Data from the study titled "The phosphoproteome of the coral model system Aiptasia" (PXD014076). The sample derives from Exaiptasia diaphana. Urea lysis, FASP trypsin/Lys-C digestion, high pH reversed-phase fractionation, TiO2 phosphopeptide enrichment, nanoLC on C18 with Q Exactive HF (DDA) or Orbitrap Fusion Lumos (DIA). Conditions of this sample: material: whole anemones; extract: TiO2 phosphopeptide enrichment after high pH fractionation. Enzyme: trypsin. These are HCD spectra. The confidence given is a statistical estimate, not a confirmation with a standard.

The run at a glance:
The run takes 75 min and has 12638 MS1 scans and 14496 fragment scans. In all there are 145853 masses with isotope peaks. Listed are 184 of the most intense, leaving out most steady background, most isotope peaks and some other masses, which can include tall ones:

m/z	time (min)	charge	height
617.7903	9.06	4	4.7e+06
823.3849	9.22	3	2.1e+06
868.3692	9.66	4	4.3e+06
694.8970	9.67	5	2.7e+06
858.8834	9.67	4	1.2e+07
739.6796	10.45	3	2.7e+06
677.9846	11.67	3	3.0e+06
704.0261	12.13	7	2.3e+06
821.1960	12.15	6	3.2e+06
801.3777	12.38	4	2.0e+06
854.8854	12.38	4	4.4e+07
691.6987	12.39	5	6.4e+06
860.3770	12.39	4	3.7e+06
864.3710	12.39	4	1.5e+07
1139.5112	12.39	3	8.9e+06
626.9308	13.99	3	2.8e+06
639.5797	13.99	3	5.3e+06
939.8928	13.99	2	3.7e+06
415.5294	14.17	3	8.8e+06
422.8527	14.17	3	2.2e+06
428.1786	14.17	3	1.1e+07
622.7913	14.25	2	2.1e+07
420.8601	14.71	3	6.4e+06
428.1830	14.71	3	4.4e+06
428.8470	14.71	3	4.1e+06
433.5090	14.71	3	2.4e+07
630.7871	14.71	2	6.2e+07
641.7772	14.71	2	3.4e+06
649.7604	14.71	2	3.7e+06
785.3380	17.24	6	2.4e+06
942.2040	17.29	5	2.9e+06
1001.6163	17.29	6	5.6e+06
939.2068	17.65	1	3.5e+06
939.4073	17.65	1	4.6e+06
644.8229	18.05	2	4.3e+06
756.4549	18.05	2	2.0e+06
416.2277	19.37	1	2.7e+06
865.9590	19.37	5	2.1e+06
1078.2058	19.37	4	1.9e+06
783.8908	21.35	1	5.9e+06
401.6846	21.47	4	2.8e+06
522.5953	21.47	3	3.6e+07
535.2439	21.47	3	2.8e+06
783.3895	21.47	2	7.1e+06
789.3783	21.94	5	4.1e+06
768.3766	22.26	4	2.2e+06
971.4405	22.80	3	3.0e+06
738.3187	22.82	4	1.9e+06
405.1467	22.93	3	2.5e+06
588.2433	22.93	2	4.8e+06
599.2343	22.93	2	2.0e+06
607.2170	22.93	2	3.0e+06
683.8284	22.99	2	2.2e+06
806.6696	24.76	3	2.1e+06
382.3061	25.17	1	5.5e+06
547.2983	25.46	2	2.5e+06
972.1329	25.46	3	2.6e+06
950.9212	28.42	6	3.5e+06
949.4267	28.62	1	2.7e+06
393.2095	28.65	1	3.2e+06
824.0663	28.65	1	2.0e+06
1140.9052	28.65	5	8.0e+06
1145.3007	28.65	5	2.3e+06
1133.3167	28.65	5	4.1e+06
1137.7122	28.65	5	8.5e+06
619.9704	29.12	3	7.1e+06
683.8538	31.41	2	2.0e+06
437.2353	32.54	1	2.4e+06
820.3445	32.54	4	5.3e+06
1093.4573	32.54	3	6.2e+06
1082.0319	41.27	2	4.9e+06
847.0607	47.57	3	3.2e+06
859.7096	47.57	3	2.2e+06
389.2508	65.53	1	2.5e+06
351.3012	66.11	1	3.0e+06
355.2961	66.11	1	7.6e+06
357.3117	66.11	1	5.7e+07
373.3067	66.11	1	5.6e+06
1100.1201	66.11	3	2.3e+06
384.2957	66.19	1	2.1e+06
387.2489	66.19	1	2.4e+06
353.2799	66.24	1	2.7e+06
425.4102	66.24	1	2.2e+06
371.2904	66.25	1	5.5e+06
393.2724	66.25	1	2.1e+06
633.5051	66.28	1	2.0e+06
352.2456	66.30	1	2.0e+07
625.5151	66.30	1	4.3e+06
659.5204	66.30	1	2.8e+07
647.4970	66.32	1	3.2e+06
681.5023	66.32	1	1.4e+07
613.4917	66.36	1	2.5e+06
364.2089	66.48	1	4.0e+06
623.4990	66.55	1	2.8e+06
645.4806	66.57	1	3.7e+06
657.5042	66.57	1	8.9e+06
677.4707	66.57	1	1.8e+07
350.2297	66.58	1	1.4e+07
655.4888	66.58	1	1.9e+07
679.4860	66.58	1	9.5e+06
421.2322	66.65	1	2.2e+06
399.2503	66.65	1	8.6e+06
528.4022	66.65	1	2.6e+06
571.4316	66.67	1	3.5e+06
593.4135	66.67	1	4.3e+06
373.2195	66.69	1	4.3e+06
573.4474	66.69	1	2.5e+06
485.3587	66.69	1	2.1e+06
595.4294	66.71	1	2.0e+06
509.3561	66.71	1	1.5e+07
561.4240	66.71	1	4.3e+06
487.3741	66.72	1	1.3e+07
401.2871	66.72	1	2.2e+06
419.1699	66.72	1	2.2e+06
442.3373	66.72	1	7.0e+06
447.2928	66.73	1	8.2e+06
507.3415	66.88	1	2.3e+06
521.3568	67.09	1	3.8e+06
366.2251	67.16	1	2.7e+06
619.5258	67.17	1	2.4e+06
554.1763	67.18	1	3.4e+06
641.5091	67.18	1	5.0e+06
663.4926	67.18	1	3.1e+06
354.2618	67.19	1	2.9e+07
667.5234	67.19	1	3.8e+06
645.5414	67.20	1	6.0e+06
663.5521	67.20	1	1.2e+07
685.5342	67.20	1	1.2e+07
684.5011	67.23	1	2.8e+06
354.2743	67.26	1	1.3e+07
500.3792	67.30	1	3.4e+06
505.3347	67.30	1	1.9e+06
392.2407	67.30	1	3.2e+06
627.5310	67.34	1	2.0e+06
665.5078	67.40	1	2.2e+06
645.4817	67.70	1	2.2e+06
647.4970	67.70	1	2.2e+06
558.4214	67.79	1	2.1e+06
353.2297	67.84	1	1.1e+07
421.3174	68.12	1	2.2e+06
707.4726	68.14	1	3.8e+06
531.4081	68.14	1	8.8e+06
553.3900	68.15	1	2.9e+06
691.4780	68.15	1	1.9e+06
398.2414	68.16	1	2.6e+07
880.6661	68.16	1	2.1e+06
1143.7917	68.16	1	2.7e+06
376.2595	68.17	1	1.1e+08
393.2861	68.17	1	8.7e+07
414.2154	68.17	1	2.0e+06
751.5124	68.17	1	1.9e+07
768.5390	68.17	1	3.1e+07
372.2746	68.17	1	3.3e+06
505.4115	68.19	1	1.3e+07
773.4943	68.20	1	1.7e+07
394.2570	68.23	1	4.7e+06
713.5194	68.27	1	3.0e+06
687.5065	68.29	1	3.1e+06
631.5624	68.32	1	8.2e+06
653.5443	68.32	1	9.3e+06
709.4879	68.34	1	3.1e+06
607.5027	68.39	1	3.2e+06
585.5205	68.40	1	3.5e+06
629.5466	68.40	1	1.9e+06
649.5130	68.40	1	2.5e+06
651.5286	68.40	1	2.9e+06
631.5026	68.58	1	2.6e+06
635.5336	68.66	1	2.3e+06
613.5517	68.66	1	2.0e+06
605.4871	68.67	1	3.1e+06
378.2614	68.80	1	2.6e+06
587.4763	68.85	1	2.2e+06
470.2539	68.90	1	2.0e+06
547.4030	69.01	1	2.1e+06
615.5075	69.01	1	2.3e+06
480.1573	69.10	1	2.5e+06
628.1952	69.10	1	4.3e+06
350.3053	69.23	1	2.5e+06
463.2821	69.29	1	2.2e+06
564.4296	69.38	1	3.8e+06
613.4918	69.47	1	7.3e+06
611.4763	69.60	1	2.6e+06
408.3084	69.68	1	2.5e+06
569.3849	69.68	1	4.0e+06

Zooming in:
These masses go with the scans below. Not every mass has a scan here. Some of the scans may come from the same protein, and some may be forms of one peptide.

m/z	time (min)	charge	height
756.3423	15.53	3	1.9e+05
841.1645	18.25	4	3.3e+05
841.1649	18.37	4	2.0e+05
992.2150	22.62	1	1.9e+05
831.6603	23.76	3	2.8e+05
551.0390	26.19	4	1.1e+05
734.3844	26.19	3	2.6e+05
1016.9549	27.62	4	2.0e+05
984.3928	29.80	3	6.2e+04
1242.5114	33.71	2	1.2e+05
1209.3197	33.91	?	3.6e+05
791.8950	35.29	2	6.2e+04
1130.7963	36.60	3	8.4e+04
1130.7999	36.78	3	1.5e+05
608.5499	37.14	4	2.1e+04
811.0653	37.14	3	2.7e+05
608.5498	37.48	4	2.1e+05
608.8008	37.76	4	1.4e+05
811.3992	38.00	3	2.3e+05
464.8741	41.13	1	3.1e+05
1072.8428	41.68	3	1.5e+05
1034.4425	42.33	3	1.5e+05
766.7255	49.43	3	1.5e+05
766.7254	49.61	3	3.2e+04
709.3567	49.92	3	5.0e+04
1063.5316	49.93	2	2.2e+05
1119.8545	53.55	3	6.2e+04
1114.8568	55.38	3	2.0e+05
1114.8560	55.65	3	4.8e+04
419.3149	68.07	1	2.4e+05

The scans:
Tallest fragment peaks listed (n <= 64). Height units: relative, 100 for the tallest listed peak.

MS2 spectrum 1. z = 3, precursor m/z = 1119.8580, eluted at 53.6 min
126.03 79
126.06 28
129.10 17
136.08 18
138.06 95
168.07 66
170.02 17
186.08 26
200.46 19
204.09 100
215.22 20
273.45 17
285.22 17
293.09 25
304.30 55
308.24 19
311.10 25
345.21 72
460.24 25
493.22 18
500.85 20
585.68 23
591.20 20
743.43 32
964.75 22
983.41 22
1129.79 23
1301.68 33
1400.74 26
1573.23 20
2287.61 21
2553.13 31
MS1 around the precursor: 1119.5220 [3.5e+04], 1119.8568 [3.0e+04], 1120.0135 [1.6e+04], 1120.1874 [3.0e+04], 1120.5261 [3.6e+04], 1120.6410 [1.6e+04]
Fragment assignments:
ion	m/z
y3 +PTK	345.21
y4 +D	460.24
y7 +GII	743.43
y12	1301.68
y13 +V	1400.74
y1-18	129.10
imm. Y	136.08
Plausible peptides:
1. VLQQEGNM[+15.9949]GYDAQNDNYVDMIQAGIIDPTK picked at isotope +1 [55%]
2. something else [45%]
Protein: Heat shock protein 60 (A0A913XXE1), if the peptide is right

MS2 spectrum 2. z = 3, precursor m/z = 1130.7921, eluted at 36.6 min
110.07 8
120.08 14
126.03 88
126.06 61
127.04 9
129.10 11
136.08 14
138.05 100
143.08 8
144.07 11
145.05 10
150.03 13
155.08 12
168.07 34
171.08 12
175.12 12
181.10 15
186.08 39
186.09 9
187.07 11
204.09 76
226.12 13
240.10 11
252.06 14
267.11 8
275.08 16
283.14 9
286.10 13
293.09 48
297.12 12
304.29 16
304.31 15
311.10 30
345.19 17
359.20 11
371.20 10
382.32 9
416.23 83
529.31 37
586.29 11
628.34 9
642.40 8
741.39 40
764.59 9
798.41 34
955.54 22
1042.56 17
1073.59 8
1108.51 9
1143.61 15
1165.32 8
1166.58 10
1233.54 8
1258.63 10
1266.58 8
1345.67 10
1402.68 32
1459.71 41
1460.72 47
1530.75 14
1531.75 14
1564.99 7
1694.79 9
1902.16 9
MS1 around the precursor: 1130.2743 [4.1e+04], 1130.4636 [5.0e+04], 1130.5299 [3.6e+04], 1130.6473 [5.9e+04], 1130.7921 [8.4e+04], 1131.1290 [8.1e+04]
Fragment assignments:
ion	m/z
y1 +R	175.12
y3 +PS	359.20
y4 +G	416.23
y5 +L	529.31
y6 +I	642.40
y9 +GQQ	955.54
y10 +S	1042.56
y11 +T	1143.61
y12 +D	1258.63
y13 +S	1345.67
y14 +G	1402.68
y15 +G	1459.71
y16 +A	1530.75
b2 +EH	267.11
b9	1165.32
int(AGG)	186.09
imm. H	110.07
imm. F	120.08
imm. Y	136.08
y15 13C	1460.72
y16 13C	1531.75
Plausible peptides:
1. EHENDS[+79.9663]DEEQGQ[+0.9840]AFYAGGSDTSGQQILGPSR [30%]
2. EHEN[+0.9840]DS[+79.9663]DEEQGQAFYAGGSDTSGQQILGPSR [25%]
3. EHENDS[+79.9663]DEEQ[+0.9840]GQAFYAGGSDTSGQQILGPSR [20%]
4. EHENDS[+79.9663]DEEQGQAFYAGGSDTSGQQILGPSR picked at isotope +1 [15%]
5. something else [10%]
A deamidated peptide is hard to tell from a heavier isotope of the unmodified one.
Protein: NSFL1 cofactor p47 (A0A913WUJ5)

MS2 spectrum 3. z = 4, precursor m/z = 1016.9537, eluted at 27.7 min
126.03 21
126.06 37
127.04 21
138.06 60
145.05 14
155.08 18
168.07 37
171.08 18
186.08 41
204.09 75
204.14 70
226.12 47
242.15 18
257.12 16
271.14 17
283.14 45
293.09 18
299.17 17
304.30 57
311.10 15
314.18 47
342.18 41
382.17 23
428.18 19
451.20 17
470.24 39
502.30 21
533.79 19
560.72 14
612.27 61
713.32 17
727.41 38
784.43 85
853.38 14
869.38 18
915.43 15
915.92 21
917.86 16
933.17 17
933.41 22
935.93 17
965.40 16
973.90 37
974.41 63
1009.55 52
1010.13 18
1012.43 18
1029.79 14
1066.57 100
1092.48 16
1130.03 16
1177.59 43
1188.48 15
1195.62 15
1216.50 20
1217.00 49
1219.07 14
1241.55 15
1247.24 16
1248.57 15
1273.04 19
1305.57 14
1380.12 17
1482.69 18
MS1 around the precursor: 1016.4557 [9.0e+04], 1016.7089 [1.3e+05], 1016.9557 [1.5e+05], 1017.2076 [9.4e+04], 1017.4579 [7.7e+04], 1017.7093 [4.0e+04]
Fragment assignments: none
Plausible peptides: unidentified

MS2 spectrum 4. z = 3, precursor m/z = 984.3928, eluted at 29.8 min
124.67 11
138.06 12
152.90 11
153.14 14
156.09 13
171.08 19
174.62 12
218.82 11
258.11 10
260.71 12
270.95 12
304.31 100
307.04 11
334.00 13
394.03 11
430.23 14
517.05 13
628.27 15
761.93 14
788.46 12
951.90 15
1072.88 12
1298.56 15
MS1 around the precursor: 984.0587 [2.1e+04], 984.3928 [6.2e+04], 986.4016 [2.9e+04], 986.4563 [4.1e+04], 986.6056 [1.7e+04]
Fragment assignments: none
Plausible peptides: no reliable match

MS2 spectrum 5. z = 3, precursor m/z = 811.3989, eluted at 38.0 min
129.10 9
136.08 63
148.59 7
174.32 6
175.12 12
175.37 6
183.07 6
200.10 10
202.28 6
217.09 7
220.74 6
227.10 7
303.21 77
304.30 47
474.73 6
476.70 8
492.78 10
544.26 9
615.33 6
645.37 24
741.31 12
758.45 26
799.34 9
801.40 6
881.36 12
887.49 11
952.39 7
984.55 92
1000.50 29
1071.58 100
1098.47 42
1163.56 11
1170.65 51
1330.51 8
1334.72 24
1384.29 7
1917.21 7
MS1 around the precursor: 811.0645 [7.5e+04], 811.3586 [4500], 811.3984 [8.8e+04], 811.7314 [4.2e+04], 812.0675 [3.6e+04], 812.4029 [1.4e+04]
Fragment assignments:
ion	m/z
y1 +R	175.12
y2 +K	303.21
y5 +LND	645.37
y6 +L	758.45
y7 +E	887.49
y8 +P	984.55
y8^2+	492.78
y9 +S	1071.58
y10 +V	1170.65
b6	741.31
b10	1098.47
b5-98	544.26
b8-98	801.40
b8-18	881.36
b9-18^2+	476.70
b10-98	1000.50
b11-98	1163.56
int(AQ)	200.10
int(PE)	227.10
imm. Y	136.08
Plausible peptides:
1. GRNS[+79.9663]FVGTAQYVSPELLNDKR picked at isotope +1 [95%]
Protein: 3-phosphoinositide-dependent protein kinase 1 (A0A913Y867)

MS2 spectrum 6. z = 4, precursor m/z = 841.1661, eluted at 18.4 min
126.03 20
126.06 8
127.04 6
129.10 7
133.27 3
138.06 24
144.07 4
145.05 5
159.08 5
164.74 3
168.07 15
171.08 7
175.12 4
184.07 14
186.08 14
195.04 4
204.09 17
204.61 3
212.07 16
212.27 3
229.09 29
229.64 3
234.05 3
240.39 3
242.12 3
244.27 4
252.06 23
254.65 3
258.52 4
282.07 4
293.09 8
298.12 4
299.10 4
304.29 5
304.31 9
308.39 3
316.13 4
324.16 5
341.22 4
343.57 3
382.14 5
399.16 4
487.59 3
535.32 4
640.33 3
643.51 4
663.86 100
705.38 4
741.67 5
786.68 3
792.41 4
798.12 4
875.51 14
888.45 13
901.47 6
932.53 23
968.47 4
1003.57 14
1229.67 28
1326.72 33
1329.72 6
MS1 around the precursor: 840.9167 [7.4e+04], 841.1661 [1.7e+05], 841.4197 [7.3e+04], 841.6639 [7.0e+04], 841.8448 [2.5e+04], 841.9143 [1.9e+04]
Fragment assignments:
ion	m/z
y3 +PPK	341.22
y5 +PP	535.32
y8 +PSR	875.51
y9 +G	932.53
y10 +A	1003.57
y12 +PE	1229.67
y13 +P	1326.72
y13^2+	663.86
y21^3+	705.38
b2 +NN	229.09
b3 +S	316.13
y1-18	129.10
b2-17	212.07
b3-18	298.12
b3-17	299.10
b4-18	399.16
int(TG)	159.08
int(GPS)	242.12
int(PPE)	324.16
Plausible peptides:
1. NNSTQTGSSQLEGKEPSSTTPPEAGPSRPPPPK picked at isotope +1 [90%]
Protein: non-specific serine/threonine protein kinase (A0A913YFP2)

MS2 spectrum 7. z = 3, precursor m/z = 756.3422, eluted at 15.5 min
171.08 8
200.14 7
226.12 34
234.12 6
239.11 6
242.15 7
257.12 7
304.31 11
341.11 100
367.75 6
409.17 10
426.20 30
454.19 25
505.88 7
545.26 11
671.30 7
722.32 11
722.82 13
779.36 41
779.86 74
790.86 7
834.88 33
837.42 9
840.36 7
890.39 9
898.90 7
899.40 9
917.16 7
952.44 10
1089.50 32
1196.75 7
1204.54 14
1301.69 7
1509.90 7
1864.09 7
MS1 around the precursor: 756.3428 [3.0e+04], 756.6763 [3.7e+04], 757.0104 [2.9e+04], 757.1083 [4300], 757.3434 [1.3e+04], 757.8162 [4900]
Fragment assignments:
ion	m/z
y6	837.42
y7 +D	952.44
y8 +H	1089.50
y8^2+	545.26
y9 +D	1204.54
y12^2+ +PQQ	779.36
b3 +[-17.0265]-QDN	341.11
b4 +L	454.19
y11-17^2+	722.32
y13-17^2+	834.88
y14-17^2+	898.90
a4	426.20
int(QP)	226.12
int(LQ)	242.15
int(QQ)	257.12
y11-17^2+ 13C	722.82
y12^2+ 13C	779.86
y14-17^2+ 13C	899.40
Plausible peptides:
1. [-17.0265]-QDNLQQPQQDHDENKYQR [90%]
Protein: RING-type domain-containing protein (A0A913YBW5)

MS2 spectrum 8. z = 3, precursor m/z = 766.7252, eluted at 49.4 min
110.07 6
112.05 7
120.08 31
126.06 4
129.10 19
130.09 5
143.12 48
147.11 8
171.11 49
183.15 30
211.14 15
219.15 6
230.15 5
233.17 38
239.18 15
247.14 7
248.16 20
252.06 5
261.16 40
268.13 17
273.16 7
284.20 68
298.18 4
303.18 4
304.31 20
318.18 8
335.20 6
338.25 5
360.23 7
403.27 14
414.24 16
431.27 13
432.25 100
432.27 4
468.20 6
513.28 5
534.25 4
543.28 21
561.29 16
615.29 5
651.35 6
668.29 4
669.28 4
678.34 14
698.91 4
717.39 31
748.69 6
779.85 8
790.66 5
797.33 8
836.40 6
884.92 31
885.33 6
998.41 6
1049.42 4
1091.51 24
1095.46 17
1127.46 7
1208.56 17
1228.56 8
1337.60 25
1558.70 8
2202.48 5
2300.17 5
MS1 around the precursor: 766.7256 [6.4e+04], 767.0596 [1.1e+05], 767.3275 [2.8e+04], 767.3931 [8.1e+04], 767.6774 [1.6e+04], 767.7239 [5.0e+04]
Fragment assignments:
ion	m/z
y1 +K	147.11
y2 +T	248.16
y3 +S	335.20
y4 +P	432.25
y5 +E	561.29
y10	1091.51
y11 +H	1228.56
y14 +SGW	1558.70
y14^2+	779.85
y15^2+ +I	836.40
y16^2+ +P	884.92
b2 +AV	171.11
b3 +I	284.20
b4 +F	431.27
y1-18	129.10
y1-17	130.09
y2-18	230.15
y4-18	414.24
y5-18	543.28
a2	143.12
a4	403.27
int(PI-28)	183.15
int(PI)	211.14
int(FV-28)	219.15
int(IF-28)	233.17
int(FV)	247.14
int(IF)	261.16
int(PIS)	298.18
int(VIF)	360.23
int(SGWH)	468.20
int(PISGWH)	678.34
imm. H	110.07
imm. F	120.08
Plausible peptides:
1. AVIFVPISGWHGDNMIEPSTK [99%]
Protein: Elongation factor 1-alpha (A0A913XGE3)

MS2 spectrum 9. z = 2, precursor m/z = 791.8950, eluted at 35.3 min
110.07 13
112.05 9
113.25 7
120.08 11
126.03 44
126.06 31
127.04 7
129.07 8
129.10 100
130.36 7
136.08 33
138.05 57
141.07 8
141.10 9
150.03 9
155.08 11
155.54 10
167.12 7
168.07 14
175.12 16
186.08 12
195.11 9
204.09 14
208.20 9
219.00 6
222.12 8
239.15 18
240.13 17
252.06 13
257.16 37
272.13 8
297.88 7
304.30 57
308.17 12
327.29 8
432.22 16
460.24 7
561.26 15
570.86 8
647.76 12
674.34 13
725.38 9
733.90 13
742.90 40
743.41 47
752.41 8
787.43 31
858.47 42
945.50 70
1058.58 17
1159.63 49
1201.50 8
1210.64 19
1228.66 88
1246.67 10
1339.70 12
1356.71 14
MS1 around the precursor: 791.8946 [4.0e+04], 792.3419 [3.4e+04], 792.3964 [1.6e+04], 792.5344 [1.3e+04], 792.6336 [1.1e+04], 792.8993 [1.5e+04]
Fragment assignments:
ion	m/z
y1 +R	175.12
y3 +QE	432.22
y4 +E	561.26
y5 +I	674.34
y6 +L	787.43
y7 +A	858.47
y8 +S	945.50
y9 +L	1058.58
y10 +T	1159.63
b2 +KQ	257.16
y11-98	1228.66
y12-98	1356.71
b2-18	239.15
b2-17	240.13
precursor-98^2+	742.90
precursor-98^2+ 13C	743.41
Plausible peptides:
1. KQS[+79.9663]TLSALIEQER [98%]
Protein: Poly [ADP-ribose] polymerase (A0A913YTP7)

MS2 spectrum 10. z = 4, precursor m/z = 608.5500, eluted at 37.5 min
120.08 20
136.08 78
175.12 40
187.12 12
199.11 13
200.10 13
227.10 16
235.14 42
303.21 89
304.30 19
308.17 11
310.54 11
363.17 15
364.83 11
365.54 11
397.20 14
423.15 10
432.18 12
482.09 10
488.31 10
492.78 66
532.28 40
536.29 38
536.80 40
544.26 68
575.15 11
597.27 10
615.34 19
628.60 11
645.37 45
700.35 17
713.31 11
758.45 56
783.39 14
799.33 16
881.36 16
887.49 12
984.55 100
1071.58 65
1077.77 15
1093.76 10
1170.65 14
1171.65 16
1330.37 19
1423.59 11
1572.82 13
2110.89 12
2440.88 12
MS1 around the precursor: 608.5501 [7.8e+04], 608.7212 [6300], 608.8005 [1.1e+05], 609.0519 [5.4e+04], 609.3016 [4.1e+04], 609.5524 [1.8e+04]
Fragment assignments:
ion	m/z
y1 +R	175.12
y2 +K	303.21
y4 +ND	532.28
y5 +L	645.37
y6 +L	758.45
y7 +E	887.49
y8 +P	984.55
y8^2+	492.78
y9 +S	1071.58
y9^2+	536.29
y10 +V	1170.65
b4-98	397.20
b5-98	544.26
b7-98	700.35
b8-18	881.36
int(PE-28)	199.11
int(AQ)	200.10
int(PE)	227.10
int(AQY)	363.17
imm. F	120.08
imm. Y	136.08
y9^2+ 13C	536.80
y10 13C	1171.65
Plausible peptides:
1. GRNS[+79.9663]FVGTAQYVSPELLNDKR [99%]
Protein: 3-phosphoinositide-dependent protein kinase 1 (A0A913Y867)

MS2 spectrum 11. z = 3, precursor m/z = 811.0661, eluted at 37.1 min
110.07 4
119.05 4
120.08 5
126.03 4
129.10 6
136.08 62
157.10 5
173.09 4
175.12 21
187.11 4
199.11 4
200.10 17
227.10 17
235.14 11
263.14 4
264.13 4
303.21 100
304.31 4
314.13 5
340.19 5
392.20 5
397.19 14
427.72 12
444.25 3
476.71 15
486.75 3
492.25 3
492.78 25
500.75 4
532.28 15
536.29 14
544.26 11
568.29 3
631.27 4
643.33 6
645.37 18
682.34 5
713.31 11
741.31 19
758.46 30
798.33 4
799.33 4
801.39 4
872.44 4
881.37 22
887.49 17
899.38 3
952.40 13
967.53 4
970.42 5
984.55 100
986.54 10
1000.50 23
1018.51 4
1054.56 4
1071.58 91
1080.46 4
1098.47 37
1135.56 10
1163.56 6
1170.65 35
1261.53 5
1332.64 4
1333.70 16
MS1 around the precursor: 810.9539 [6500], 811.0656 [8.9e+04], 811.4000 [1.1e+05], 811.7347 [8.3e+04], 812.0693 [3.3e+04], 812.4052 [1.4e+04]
The same neutral mass as scan 10, in a different charge state and at about the same time. Recurring here: that scan's y5, y6, y7, y8, y8^2+, y9, y9^2+ and y10.
Fragment assignments:
ion	m/z
y1 +R	175.12
y2 +K	303.21
y4 +ND	532.28
y5 +L	645.37
y6 +L	758.46
y7 +E	887.49
y7^2+	444.25
y8 +P	984.55
y8^2+	492.78
y9 +S	1071.58
y9^2+	536.29
y10 +V	1170.65
y11 +Y	1333.70
b6	741.31
b7 +G	798.33
b8 +T	899.38
b9 +A	970.42
b10 +Q	1098.47
b11 +Y	1261.53
b11^2+	631.27
y8-17	967.53
y9-17	1054.56
b4-98	397.19
b5-98	544.26
b6-98	643.33
b8-18	881.37
b9-98	872.44
b9-18	952.40
b9-18^2+	476.71
b10-98	1000.50
b10-18	1080.46
b10-98^2+	500.75
b11-98	1163.56
a6	713.31
int(VG-28)	129.10
int(VG)	157.10
int(TA)	173.09
int(VS)	187.11
int(PE-28)	199.11
int(AQ)	200.10
int(PE)	227.10
int(YV-28)	235.14
int(YV)	263.14
int(SPE)	314.13
int(PEL)	340.19
int(PELLND)	682.34
imm. F	120.08
imm. Y	136.08
Plausible peptides:
1. GRNS[+79.9663]FVGTAQYVSPELLNDKR [99%]
Protein: 3-phosphoinositide-dependent protein kinase 1 (A0A913Y867)

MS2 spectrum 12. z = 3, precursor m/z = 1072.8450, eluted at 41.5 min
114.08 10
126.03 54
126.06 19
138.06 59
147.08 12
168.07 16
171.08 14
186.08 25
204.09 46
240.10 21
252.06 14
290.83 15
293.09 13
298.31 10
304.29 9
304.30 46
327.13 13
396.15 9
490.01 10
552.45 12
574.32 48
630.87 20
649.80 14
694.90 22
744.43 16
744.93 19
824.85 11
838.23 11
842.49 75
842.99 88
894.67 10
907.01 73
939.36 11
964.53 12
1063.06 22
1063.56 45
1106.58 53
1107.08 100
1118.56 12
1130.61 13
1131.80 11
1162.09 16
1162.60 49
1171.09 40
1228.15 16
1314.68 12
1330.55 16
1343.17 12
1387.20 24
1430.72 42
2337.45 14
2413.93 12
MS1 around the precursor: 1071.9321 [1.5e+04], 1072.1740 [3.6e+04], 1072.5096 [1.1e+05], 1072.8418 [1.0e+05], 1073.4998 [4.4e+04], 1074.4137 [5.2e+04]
Fragment assignments:
ion	m/z
y11^2+	574.32
y12^2+ +L	630.87
y13^2+ +Q	694.90
y14^2+ +V	744.43
y16^2+ +PV	842.49
y17^2+ +E	907.01
y18^2+ +D	964.53
y11-17	1130.61
y21-98^2+	1063.06
y22-98^2+	1106.58
y23-98^2+	1171.09
y26-98^2+	1314.68
y27-98^2+	1343.17
b2-18	240.10
b3-18	327.13
y14^2+ 13C	744.93
y16^2+ 13C	842.99
y21-98^2+ 13C	1063.56
y22-98^2+ 13C	1107.08
Plausible peptides:
1. EQSSGSSLESGS[+79.9663]ADEPVVQLPSPNRPLPGGR picked at isotope +2 [80%]
2. EQSSGSSLES[+79.9663]GSADEPVVQLPSPNRPLPGGR picked at isotope +2 [10%]
The fragments leave the site open.
Protein: SH2 domain-containing protein (A0A913X0M4)

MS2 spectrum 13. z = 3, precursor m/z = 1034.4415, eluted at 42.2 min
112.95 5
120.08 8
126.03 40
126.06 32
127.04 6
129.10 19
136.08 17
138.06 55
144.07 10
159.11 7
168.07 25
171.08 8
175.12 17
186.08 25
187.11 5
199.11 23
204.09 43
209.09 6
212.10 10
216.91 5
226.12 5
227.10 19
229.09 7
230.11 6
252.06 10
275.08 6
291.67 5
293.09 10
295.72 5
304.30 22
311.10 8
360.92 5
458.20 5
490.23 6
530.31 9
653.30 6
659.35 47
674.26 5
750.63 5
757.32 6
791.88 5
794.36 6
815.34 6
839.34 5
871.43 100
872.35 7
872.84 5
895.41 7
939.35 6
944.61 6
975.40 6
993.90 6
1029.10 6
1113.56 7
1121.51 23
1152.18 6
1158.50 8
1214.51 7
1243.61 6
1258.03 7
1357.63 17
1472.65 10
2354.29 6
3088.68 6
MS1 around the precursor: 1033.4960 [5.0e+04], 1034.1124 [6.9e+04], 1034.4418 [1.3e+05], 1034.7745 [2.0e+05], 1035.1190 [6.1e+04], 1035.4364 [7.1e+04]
Fragment assignments:
ion	m/z
y1 +R	175.12
y4 +NQI	530.31
y5 +E	659.35
y7 +PD	871.43
y9 +NK	1113.56
y11 +DE	1357.63
y12 +D	1472.65
y13^2+ +D	794.36
b2 +SV	187.11
a2	159.11
imm. F	120.08
Plausible peptides:
1. SVNN[+0.9840]QAES[+79.9663]FLQVDDDDENKPDENQIR picked at isotope +1 [35%]
2. SVN[+0.9840]NQAES[+79.9663]FLQVDDDDENKPDENQIR picked at isotope +1 [30%]
3. SVNNQ[+0.9840]AES[+79.9663]FLQVDDDDENKPDENQIR picked at isotope +1 [10%]
4. SVNNQAES[+79.9663]FLQVDDDDENKPDENQIR picked at isotope +2 [5%]
5. something else [20%]
A deamidated peptide is hard to tell from a heavier isotope of the unmodified one.
Protein: Spectrin beta chain (A0A913X4F3), if the peptide is right

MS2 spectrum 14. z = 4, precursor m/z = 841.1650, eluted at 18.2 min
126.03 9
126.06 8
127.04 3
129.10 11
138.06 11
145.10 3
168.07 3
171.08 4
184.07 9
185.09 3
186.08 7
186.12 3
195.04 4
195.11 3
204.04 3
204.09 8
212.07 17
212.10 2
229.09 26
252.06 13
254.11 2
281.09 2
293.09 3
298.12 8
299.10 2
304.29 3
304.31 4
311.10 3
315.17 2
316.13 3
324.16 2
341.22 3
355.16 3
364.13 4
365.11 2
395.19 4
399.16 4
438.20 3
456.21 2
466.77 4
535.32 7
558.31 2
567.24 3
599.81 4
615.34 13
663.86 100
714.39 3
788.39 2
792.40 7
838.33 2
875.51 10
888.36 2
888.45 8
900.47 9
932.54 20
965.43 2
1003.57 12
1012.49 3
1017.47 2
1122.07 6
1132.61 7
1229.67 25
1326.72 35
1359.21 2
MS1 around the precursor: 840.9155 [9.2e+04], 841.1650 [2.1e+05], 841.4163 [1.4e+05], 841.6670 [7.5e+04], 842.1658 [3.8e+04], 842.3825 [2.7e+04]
Fragment assignments:
ion	m/z
y3 +PPK	341.22
y5 +PP	535.32
y8 +PSR	875.51
y9 +G	932.54
y9^2+	466.77
y10 +A	1003.57
y11 +E	1132.61
y12 +P	1229.67
y12^2+	615.34
y13 +P	1326.72
y13^2+	663.86
y14^2+ +T	714.39
y18^2+	900.47
y22^2+	1122.07
b2 +NN	229.09
b3 +S	316.13
y1-18	129.10
b2-17	212.07
b3-18	298.12
b3-17	299.10
b4-18	399.16
int(PS)	185.09
int(GK)	186.12
int(PP)	195.11
int(EGK)	315.17
int(PPE)	324.16
int(PEAG)	355.16
int(PPEA)	395.19
Plausible peptides:
1. NNSTQTGSSQLEGKEPSSTTPPEAGPSRPPPPK picked at isotope +1 [90%]
Protein: non-specific serine/threonine protein kinase (A0A913YFP2)

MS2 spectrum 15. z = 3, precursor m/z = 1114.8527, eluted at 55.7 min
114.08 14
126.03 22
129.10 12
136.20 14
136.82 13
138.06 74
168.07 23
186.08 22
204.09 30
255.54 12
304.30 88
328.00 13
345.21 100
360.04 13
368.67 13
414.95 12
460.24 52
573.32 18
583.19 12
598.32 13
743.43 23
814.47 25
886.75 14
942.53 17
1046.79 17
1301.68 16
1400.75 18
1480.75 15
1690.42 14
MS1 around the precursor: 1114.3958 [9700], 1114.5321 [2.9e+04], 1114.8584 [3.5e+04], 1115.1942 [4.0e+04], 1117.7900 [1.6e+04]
Fragment assignments:
ion	m/z
y3 +PTK	345.21
y4 +D	460.24
y5 +I	573.32
y7 +GI	743.43
y8 +A	814.47
y9 +Q	942.53
y12 +DMI	1301.68
y13 +V	1400.75
b5	598.32
y1-18	129.10
Plausible peptides:
1. VLQQEGNMGYDAQNDNYVDMIQAGIIDPTK picked at isotope +2 [30%]
2. VLQQEGNMGYDAQN[+0.9840]DNYVDMIQAGIIDPTK picked at isotope +1 [20%]
3. VLQQEGN[+0.9840]MGYDAQNDNYVDMIQAGIIDPTK picked at isotope +1 [20%]
4. VLQQEGNMGYDAQNDN[+0.9840]YVDMIQAGIIDPTK picked at isotope +1 [15%]
5. something else [15%]
A deamidated peptide is hard to tell from a heavier isotope of the unmodified one.
Protein: Heat shock protein 60 (A0A913XXE1)

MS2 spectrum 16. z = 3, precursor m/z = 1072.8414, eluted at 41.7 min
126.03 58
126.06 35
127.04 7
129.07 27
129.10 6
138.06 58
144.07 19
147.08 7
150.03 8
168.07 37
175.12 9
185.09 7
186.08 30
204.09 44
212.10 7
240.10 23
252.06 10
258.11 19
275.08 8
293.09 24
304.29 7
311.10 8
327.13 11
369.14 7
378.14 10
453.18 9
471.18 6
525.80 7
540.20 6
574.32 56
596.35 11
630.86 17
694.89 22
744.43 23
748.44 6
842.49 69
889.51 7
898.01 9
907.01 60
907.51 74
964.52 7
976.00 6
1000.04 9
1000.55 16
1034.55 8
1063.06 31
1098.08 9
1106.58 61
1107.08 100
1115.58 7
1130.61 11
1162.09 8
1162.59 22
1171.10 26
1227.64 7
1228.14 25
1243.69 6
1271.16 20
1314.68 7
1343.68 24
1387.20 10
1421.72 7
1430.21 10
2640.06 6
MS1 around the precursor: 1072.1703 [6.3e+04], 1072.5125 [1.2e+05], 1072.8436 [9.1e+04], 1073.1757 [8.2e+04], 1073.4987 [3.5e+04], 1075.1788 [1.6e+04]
Fragment assignments:
ion	m/z
y1 +R	175.12
y6	596.35
y10^2+	525.80
y11^2+ +P	574.32
y12^2+ +L	630.86
y13^2+ +Q	694.89
y14^2+ +V	744.43
y16^2+ +PV	842.49
y17^2+ +E	907.01
y18^2+ +D	964.52
y19^2+ +A	1000.04
b2 +EQ	258.11
y11-17	1130.61
y12-17	1243.69
y17-18^2+	898.01
y20-98^2+	1034.55
y21-98^2+	1063.06
y22-98^2+	1106.58
y23-98^2+	1171.10
y24-98^2+	1227.64
y25-98^2+	1271.16
y26-98^2+	1314.68
y29-98^2+	1430.21
b2-18	240.10
b3-18	327.13
b5-18	471.18
int(PS)	185.09
int(PN)	212.10
y17^2+ 13C	907.51
y19^2+ 13C	1000.55
y22-98^2+ 13C	1107.08
y24-98^2+ 13C	1228.14
Plausible peptides:
1. EQSSGSSLESGS[+79.9663]ADEPVVQLPSPNRPLPGGR picked at isotope +2 [99%]
Protein: SH2 domain-containing protein (A0A913X0M4)

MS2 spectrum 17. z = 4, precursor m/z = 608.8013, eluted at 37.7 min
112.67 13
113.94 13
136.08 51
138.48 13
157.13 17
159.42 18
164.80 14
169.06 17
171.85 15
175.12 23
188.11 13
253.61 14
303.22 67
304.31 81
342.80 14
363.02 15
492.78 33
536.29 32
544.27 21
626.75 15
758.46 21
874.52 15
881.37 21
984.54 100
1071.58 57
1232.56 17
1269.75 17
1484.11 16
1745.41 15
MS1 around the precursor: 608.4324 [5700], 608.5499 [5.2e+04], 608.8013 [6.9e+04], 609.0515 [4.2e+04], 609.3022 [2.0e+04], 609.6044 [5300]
Fragment assignments:
ion	m/z
y1 +R	175.12
y2 +K	303.22
y6	758.46
y8 +PE	984.54
y8^2+	492.78
y9 +S	1071.58
y9^2+	536.29
b5-98	544.27
b8-18	881.37
imm. Y	136.08
Plausible peptides:
1. GRNS[+79.9663]FVGTAQYVSPELLNDKR picked at isotope +1 [85%]
2. something else [15%]
Protein: 3-phosphoinositide-dependent protein kinase 1 (A0A913Y867)

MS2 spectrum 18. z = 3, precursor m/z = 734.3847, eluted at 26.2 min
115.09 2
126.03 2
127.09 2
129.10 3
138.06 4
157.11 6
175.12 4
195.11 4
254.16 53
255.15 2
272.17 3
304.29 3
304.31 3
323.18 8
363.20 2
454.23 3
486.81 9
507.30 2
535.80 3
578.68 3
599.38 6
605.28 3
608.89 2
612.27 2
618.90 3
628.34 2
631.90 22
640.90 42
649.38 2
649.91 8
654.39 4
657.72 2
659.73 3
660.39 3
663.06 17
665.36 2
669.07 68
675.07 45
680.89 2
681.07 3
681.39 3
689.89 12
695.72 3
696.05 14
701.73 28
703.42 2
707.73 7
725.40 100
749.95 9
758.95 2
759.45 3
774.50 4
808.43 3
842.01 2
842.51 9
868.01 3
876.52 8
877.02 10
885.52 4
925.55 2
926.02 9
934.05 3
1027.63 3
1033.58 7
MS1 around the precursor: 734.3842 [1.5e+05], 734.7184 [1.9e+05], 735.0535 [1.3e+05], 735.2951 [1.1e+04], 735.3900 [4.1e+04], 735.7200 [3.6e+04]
Fragment assignments:
ion	m/z
y1 +R	175.12
y2 +P	272.17
y6	628.34
y7 +P	725.40
y7^2+	363.20
b2 +RP	254.16
b5 +S[+79.9663]AI	605.28
b9^2+	535.80
y1-18	157.11
y2-17	255.15
y8-98	808.43
y10-98	1033.58
y14-98^2+	749.95
y16-98^2+	842.01
b3-98	323.18
b5-98	507.30
b7-98	703.42
b9-98^2+	486.81
b11-98^2+	599.38
b12-98^2+	689.89
precursor-98^3+	701.73
int(PP)	195.11
int(PPTAS)	454.23
Plausible peptides:
1. RPS[+79.9663]AIPVIRPKT[+79.9663]PPTASPR [99%]
Protein: C2 domain-containing protein (A0A913XLF1)

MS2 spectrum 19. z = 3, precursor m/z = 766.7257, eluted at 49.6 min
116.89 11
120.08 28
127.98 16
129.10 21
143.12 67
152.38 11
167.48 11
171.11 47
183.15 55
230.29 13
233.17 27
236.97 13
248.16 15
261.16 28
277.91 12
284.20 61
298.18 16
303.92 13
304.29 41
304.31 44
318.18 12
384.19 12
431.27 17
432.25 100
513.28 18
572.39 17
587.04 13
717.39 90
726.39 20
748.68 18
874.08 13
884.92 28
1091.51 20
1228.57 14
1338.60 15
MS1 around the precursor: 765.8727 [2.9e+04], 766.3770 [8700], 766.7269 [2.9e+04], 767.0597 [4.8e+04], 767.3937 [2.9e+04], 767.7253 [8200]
Same precursor as scan 8 and at about the same time. The peaks in common include that scan's b2, b3, b4, y2, y4, y10, y11 and y16^2+.
Fragment assignments:
ion	m/z
y2 +TK	248.16
y4 +PS	432.25
y10	1091.51
y11 +H	1228.57
y16^2+	884.92
b2 +AV	171.11
b3 +I	284.20
b4 +F	431.27
y1-18	129.10
a2	143.12
int(IF-28)	233.17
int(IF)	261.16
int(PIS)	298.18
imm. F	120.08
Plausible peptides:
1. AVIFVPISGWHGDNMIEPSTK [90%]
Protein: Elongation factor 1-alpha (A0A913XGE3)

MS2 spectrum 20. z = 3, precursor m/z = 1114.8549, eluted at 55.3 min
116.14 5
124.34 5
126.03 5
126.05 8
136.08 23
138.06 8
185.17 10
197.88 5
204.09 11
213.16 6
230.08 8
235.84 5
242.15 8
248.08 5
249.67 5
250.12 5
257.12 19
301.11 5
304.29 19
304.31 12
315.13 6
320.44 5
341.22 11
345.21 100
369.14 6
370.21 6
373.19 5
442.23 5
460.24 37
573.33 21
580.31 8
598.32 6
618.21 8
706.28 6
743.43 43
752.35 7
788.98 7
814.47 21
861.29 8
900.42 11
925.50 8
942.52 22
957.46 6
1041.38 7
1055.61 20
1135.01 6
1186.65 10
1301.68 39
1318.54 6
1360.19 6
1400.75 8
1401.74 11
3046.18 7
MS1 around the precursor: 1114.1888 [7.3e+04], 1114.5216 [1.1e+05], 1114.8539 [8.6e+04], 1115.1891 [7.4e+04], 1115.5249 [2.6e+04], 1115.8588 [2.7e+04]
Fragment assignments:
ion	m/z
y3 +PTK	345.21
y4 +D	460.24
y5 +I	573.33
y7 +GI	743.43
y8 +A	814.47
y9 +Q	942.52
y10 +I	1055.61
y11 +M	1186.65
y12 +D	1301.68
y13 +V	1400.75
b2 +VL	213.16
b3 +Q	341.22
b5 +QE	598.32
b8 +GNM	900.42
y4-18	442.23
y9-17	925.50
b5-18	580.31
b7-17	752.35
a2	185.17
int(ND)	230.08
int(LQ)	242.15
int(QQ)	257.12
int(EGN)	301.11
int(QEG)	315.13
int(LQQ)	370.21
int(MIQ)	373.19
imm. Y	136.08
y13 13C	1401.74
Plausible peptides:
1. VLQQEGNMGYDAQNDNYVDMIQAGIIDPTK picked at isotope +2 [80%]
2. VLQQEGNMGYDAQN[+0.9840]DNYVDMIQAGIIDPTK picked at isotope +1 [10%]
3. VLQQEGNMGYDAQNDN[+0.9840]YVDMIQAGIIDPTK picked at isotope +1 [10%]
A deamidated peptide is hard to tell from a heavier isotope of the unmodified one.
Protein: Heat shock protein 60 (A0A913XXE1)

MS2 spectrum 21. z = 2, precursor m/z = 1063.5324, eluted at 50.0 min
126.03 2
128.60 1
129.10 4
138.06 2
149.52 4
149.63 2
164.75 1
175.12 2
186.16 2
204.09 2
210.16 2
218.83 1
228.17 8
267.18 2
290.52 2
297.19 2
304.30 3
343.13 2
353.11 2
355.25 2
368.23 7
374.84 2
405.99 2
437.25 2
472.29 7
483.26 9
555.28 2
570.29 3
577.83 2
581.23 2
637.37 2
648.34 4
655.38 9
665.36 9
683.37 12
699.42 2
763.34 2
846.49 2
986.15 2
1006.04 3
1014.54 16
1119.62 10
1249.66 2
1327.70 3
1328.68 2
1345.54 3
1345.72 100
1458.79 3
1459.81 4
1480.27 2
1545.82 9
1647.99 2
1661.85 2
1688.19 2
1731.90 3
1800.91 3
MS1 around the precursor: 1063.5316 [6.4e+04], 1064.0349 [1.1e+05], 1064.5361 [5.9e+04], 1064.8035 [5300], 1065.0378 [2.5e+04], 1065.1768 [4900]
Fragment assignments:
ion	m/z
y1 +R	175.12
y4 +SPL	472.29
y6 +NI	699.42
y7 +F	846.49
y10 +SSV	1119.62
y12 +PE	1345.72
y13 +I	1458.79
y14 +S	1545.82
y16 +AD	1731.90
b2 +KV	228.17
b5 +S[+79.9663]AD	581.23
y12-18	1327.70
y12-17	1328.68
y17-98	1800.91
b2-18	210.16
b3-98	297.19
b4-98	368.23
b5-98	483.26
b6-98	570.29
b7-98	683.37
b7-18	763.34
precursor-98^2+	1014.54
Plausible peptides:
1. KVS[+79.9663]ADSIPESSVFNISPLR [99%]
Protein: Shootin-1 (A0A913WSD3)

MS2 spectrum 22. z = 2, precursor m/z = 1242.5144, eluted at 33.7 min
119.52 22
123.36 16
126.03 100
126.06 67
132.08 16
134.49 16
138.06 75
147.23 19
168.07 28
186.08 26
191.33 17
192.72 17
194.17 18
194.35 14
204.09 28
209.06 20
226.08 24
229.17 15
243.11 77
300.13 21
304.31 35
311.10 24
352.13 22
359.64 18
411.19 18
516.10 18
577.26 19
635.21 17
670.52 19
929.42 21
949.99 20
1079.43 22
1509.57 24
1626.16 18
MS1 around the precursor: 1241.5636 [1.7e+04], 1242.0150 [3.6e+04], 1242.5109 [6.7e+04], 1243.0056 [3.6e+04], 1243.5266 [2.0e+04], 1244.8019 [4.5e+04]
Fragment assignments:
ion	m/z
y10	1079.43
y14	1509.57
b2 +NQ	243.11
b3 +G	300.13
b2-17	226.08
Plausible peptides:
1. NQGSSWNSLDSLDSKNDNDSNDA picked at isotope +1 [55%]
2. something else [45%]
Protein: Acetyl-CoA carboxylase (A0A913XDL4), if the peptide is right

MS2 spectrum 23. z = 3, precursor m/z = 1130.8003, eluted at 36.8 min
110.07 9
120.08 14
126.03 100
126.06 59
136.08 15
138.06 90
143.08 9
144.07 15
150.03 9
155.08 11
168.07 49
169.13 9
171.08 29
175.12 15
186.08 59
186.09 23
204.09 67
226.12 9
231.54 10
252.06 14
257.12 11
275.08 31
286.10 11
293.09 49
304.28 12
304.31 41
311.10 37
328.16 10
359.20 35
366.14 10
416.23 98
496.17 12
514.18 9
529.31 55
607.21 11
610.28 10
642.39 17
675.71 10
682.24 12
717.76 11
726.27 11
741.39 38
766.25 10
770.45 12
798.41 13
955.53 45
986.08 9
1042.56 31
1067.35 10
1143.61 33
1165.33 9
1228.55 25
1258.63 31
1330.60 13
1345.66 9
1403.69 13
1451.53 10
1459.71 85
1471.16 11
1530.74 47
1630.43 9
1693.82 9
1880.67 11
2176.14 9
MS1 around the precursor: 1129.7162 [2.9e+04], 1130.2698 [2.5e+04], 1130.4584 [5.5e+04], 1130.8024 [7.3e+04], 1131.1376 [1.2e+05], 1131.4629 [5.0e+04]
Fragment assignments:
ion	m/z
y1 +R	175.12
y3 +PS	359.20
y4 +G	416.23
y5 +L	529.31
y6 +I	642.39
y7 +Q	770.45
y9 +GQ	955.53
y10 +S	1042.56
y11 +T	1143.61
y12 +D	1258.63
y13 +S	1345.66
y15 +GG	1459.71
y16 +A	1530.74
y17 +Y	1693.82
b9	1165.33
b11^2+ +QG	675.71
b5-18	607.21
b9-98	1067.35
b13-98	1451.53
b13-98^2+	726.27
b13-18^2+	766.25
int(AGG)	186.09
int(GQA)	257.12
imm. H	110.07
imm. F	120.08
imm. Y	136.08
Plausible peptides:
1. EHENDS[+79.9663]DEEQGQAFYAGGSDTSGQQILGPSR picked at isotope +1 [98%]
Protein: NSFL1 cofactor p47 (A0A913WUJ5)

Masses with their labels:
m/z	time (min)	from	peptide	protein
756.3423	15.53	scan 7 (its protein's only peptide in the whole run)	[-17.0265]-QDNLQQPQQDHDENKYQR	RING-type domain-containing protein (A0A913YBW5) (rests on one peptide)
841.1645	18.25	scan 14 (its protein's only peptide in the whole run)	NNSTQTGSSQLEGKEPSSTTPPEAGPSRPPPPK picked at isotope +1	non-specific serine/threonine protein kinase (A0A913YFP2) (rests on one peptide)
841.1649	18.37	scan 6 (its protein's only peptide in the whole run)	NNSTQTGSSQLEGKEPSSTTPPEAGPSRPPPPK picked at isotope +1	non-specific serine/threonine protein kinase (A0A913YFP2) (rests on one peptide)
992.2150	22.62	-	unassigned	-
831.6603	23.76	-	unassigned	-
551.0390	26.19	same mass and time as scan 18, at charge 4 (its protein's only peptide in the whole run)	RPS[+79.9663]AIPVIRPKT[+79.9663]PPTASPR	C2 domain-containing protein (A0A913XLF1) (rests on one peptide)
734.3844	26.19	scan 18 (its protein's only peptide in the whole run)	RPS[+79.9663]AIPVIRPKT[+79.9663]PPTASPR	C2 domain-containing protein (A0A913XLF1) (rests on one peptide)
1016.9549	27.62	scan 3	unassigned	-
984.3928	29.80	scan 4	unassigned	-
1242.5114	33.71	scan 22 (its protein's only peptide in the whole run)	NQGSSWNSLDSLDSKNDNDSNDA picked at isotope +1 (uncertain)	Acetyl-CoA carboxylase (A0A913XDL4), if the peptide is right (rests on one peptide)
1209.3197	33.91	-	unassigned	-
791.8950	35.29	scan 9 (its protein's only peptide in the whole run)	KQS[+79.9663]TLSALIEQER	Poly [ADP-ribose] polymerase (A0A913YTP7) (rests on one peptide)
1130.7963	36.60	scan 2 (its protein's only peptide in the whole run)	EHENDS[+79.9663]DEEQGQ[+0.9840]AFYAGGSDTSGQQILGPSR (uncertain)	NSFL1 cofactor p47 (A0A913WUJ5) (rests on one peptide)
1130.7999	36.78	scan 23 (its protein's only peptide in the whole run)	EHENDS[+79.9663]DEEQGQAFYAGGSDTSGQQILGPSR picked at isotope +1	NSFL1 cofactor p47 (A0A913WUJ5) (rests on one peptide)
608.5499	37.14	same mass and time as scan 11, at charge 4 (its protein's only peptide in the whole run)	GRNS[+79.9663]FVGTAQYVSPELLNDKR	3-phosphoinositide-dependent protein kinase 1 (A0A913Y867) (rests on one peptide)
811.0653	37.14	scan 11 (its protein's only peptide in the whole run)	GRNS[+79.9663]FVGTAQYVSPELLNDKR	3-phosphoinositide-dependent protein kinase 1 (A0A913Y867) (rests on one peptide)
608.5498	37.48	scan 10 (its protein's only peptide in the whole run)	GRNS[+79.9663]FVGTAQYVSPELLNDKR	3-phosphoinositide-dependent protein kinase 1 (A0A913Y867) (rests on one peptide)
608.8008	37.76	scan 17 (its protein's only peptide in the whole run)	GRNS[+79.9663]FVGTAQYVSPELLNDKR picked at isotope +1	3-phosphoinositide-dependent protein kinase 1 (A0A913Y867) (rests on one peptide)
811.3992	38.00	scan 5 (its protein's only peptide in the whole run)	GRNS[+79.9663]FVGTAQYVSPELLNDKR picked at isotope +1	3-phosphoinositide-dependent protein kinase 1 (A0A913Y867) (rests on one peptide)
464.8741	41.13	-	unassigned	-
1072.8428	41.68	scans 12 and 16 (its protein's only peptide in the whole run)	EQSSGSSLESGS[+79.9663]ADEPVVQLPSPNRPLPGGR picked at isotope +2	SH2 domain-containing protein (A0A913X0M4) (rests on one peptide)
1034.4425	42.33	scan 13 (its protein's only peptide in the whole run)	SVNN[+0.9840]QAES[+79.9663]FLQVDDDDENKPDENQIR picked at isotope +1 (only a guess)	Spectrin beta chain (A0A913X4F3), if the peptide is right (rests on one peptide)
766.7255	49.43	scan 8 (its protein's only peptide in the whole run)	AVIFVPISGWHGDNMIEPSTK	Elongation factor 1-alpha (A0A913XGE3) (rests on one peptide)
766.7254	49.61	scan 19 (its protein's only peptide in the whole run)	AVIFVPISGWHGDNMIEPSTK	Elongation factor 1-alpha (A0A913XGE3) (rests on one peptide)
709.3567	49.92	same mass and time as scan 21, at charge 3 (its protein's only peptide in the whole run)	KVS[+79.9663]ADSIPESSVFNISPLR	Shootin-1 (A0A913WSD3) (rests on one peptide)
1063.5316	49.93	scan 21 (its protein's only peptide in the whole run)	KVS[+79.9663]ADSIPESSVFNISPLR	Shootin-1 (A0A913WSD3) (rests on one peptide)
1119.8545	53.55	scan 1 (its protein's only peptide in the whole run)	VLQQEGNM[+15.9949]GYDAQNDNYVDMIQAGIIDPTK picked at isotope +1 (uncertain)	Heat shock protein 60 (A0A913XXE1), if the peptide is right (rests on one peptide)
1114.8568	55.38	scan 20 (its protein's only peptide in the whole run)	VLQQEGNMGYDAQNDNYVDMIQAGIIDPTK picked at isotope +2 (uncertain)	Heat shock protein 60 (A0A913XXE1) (rests on one peptide)
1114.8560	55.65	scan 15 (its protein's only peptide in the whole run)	VLQQEGNMGYDAQNDNYVDMIQAGIIDPTK picked at isotope +2 (uncertain)	Heat shock protein 60 (A0A913XXE1) (rests on one peptide)
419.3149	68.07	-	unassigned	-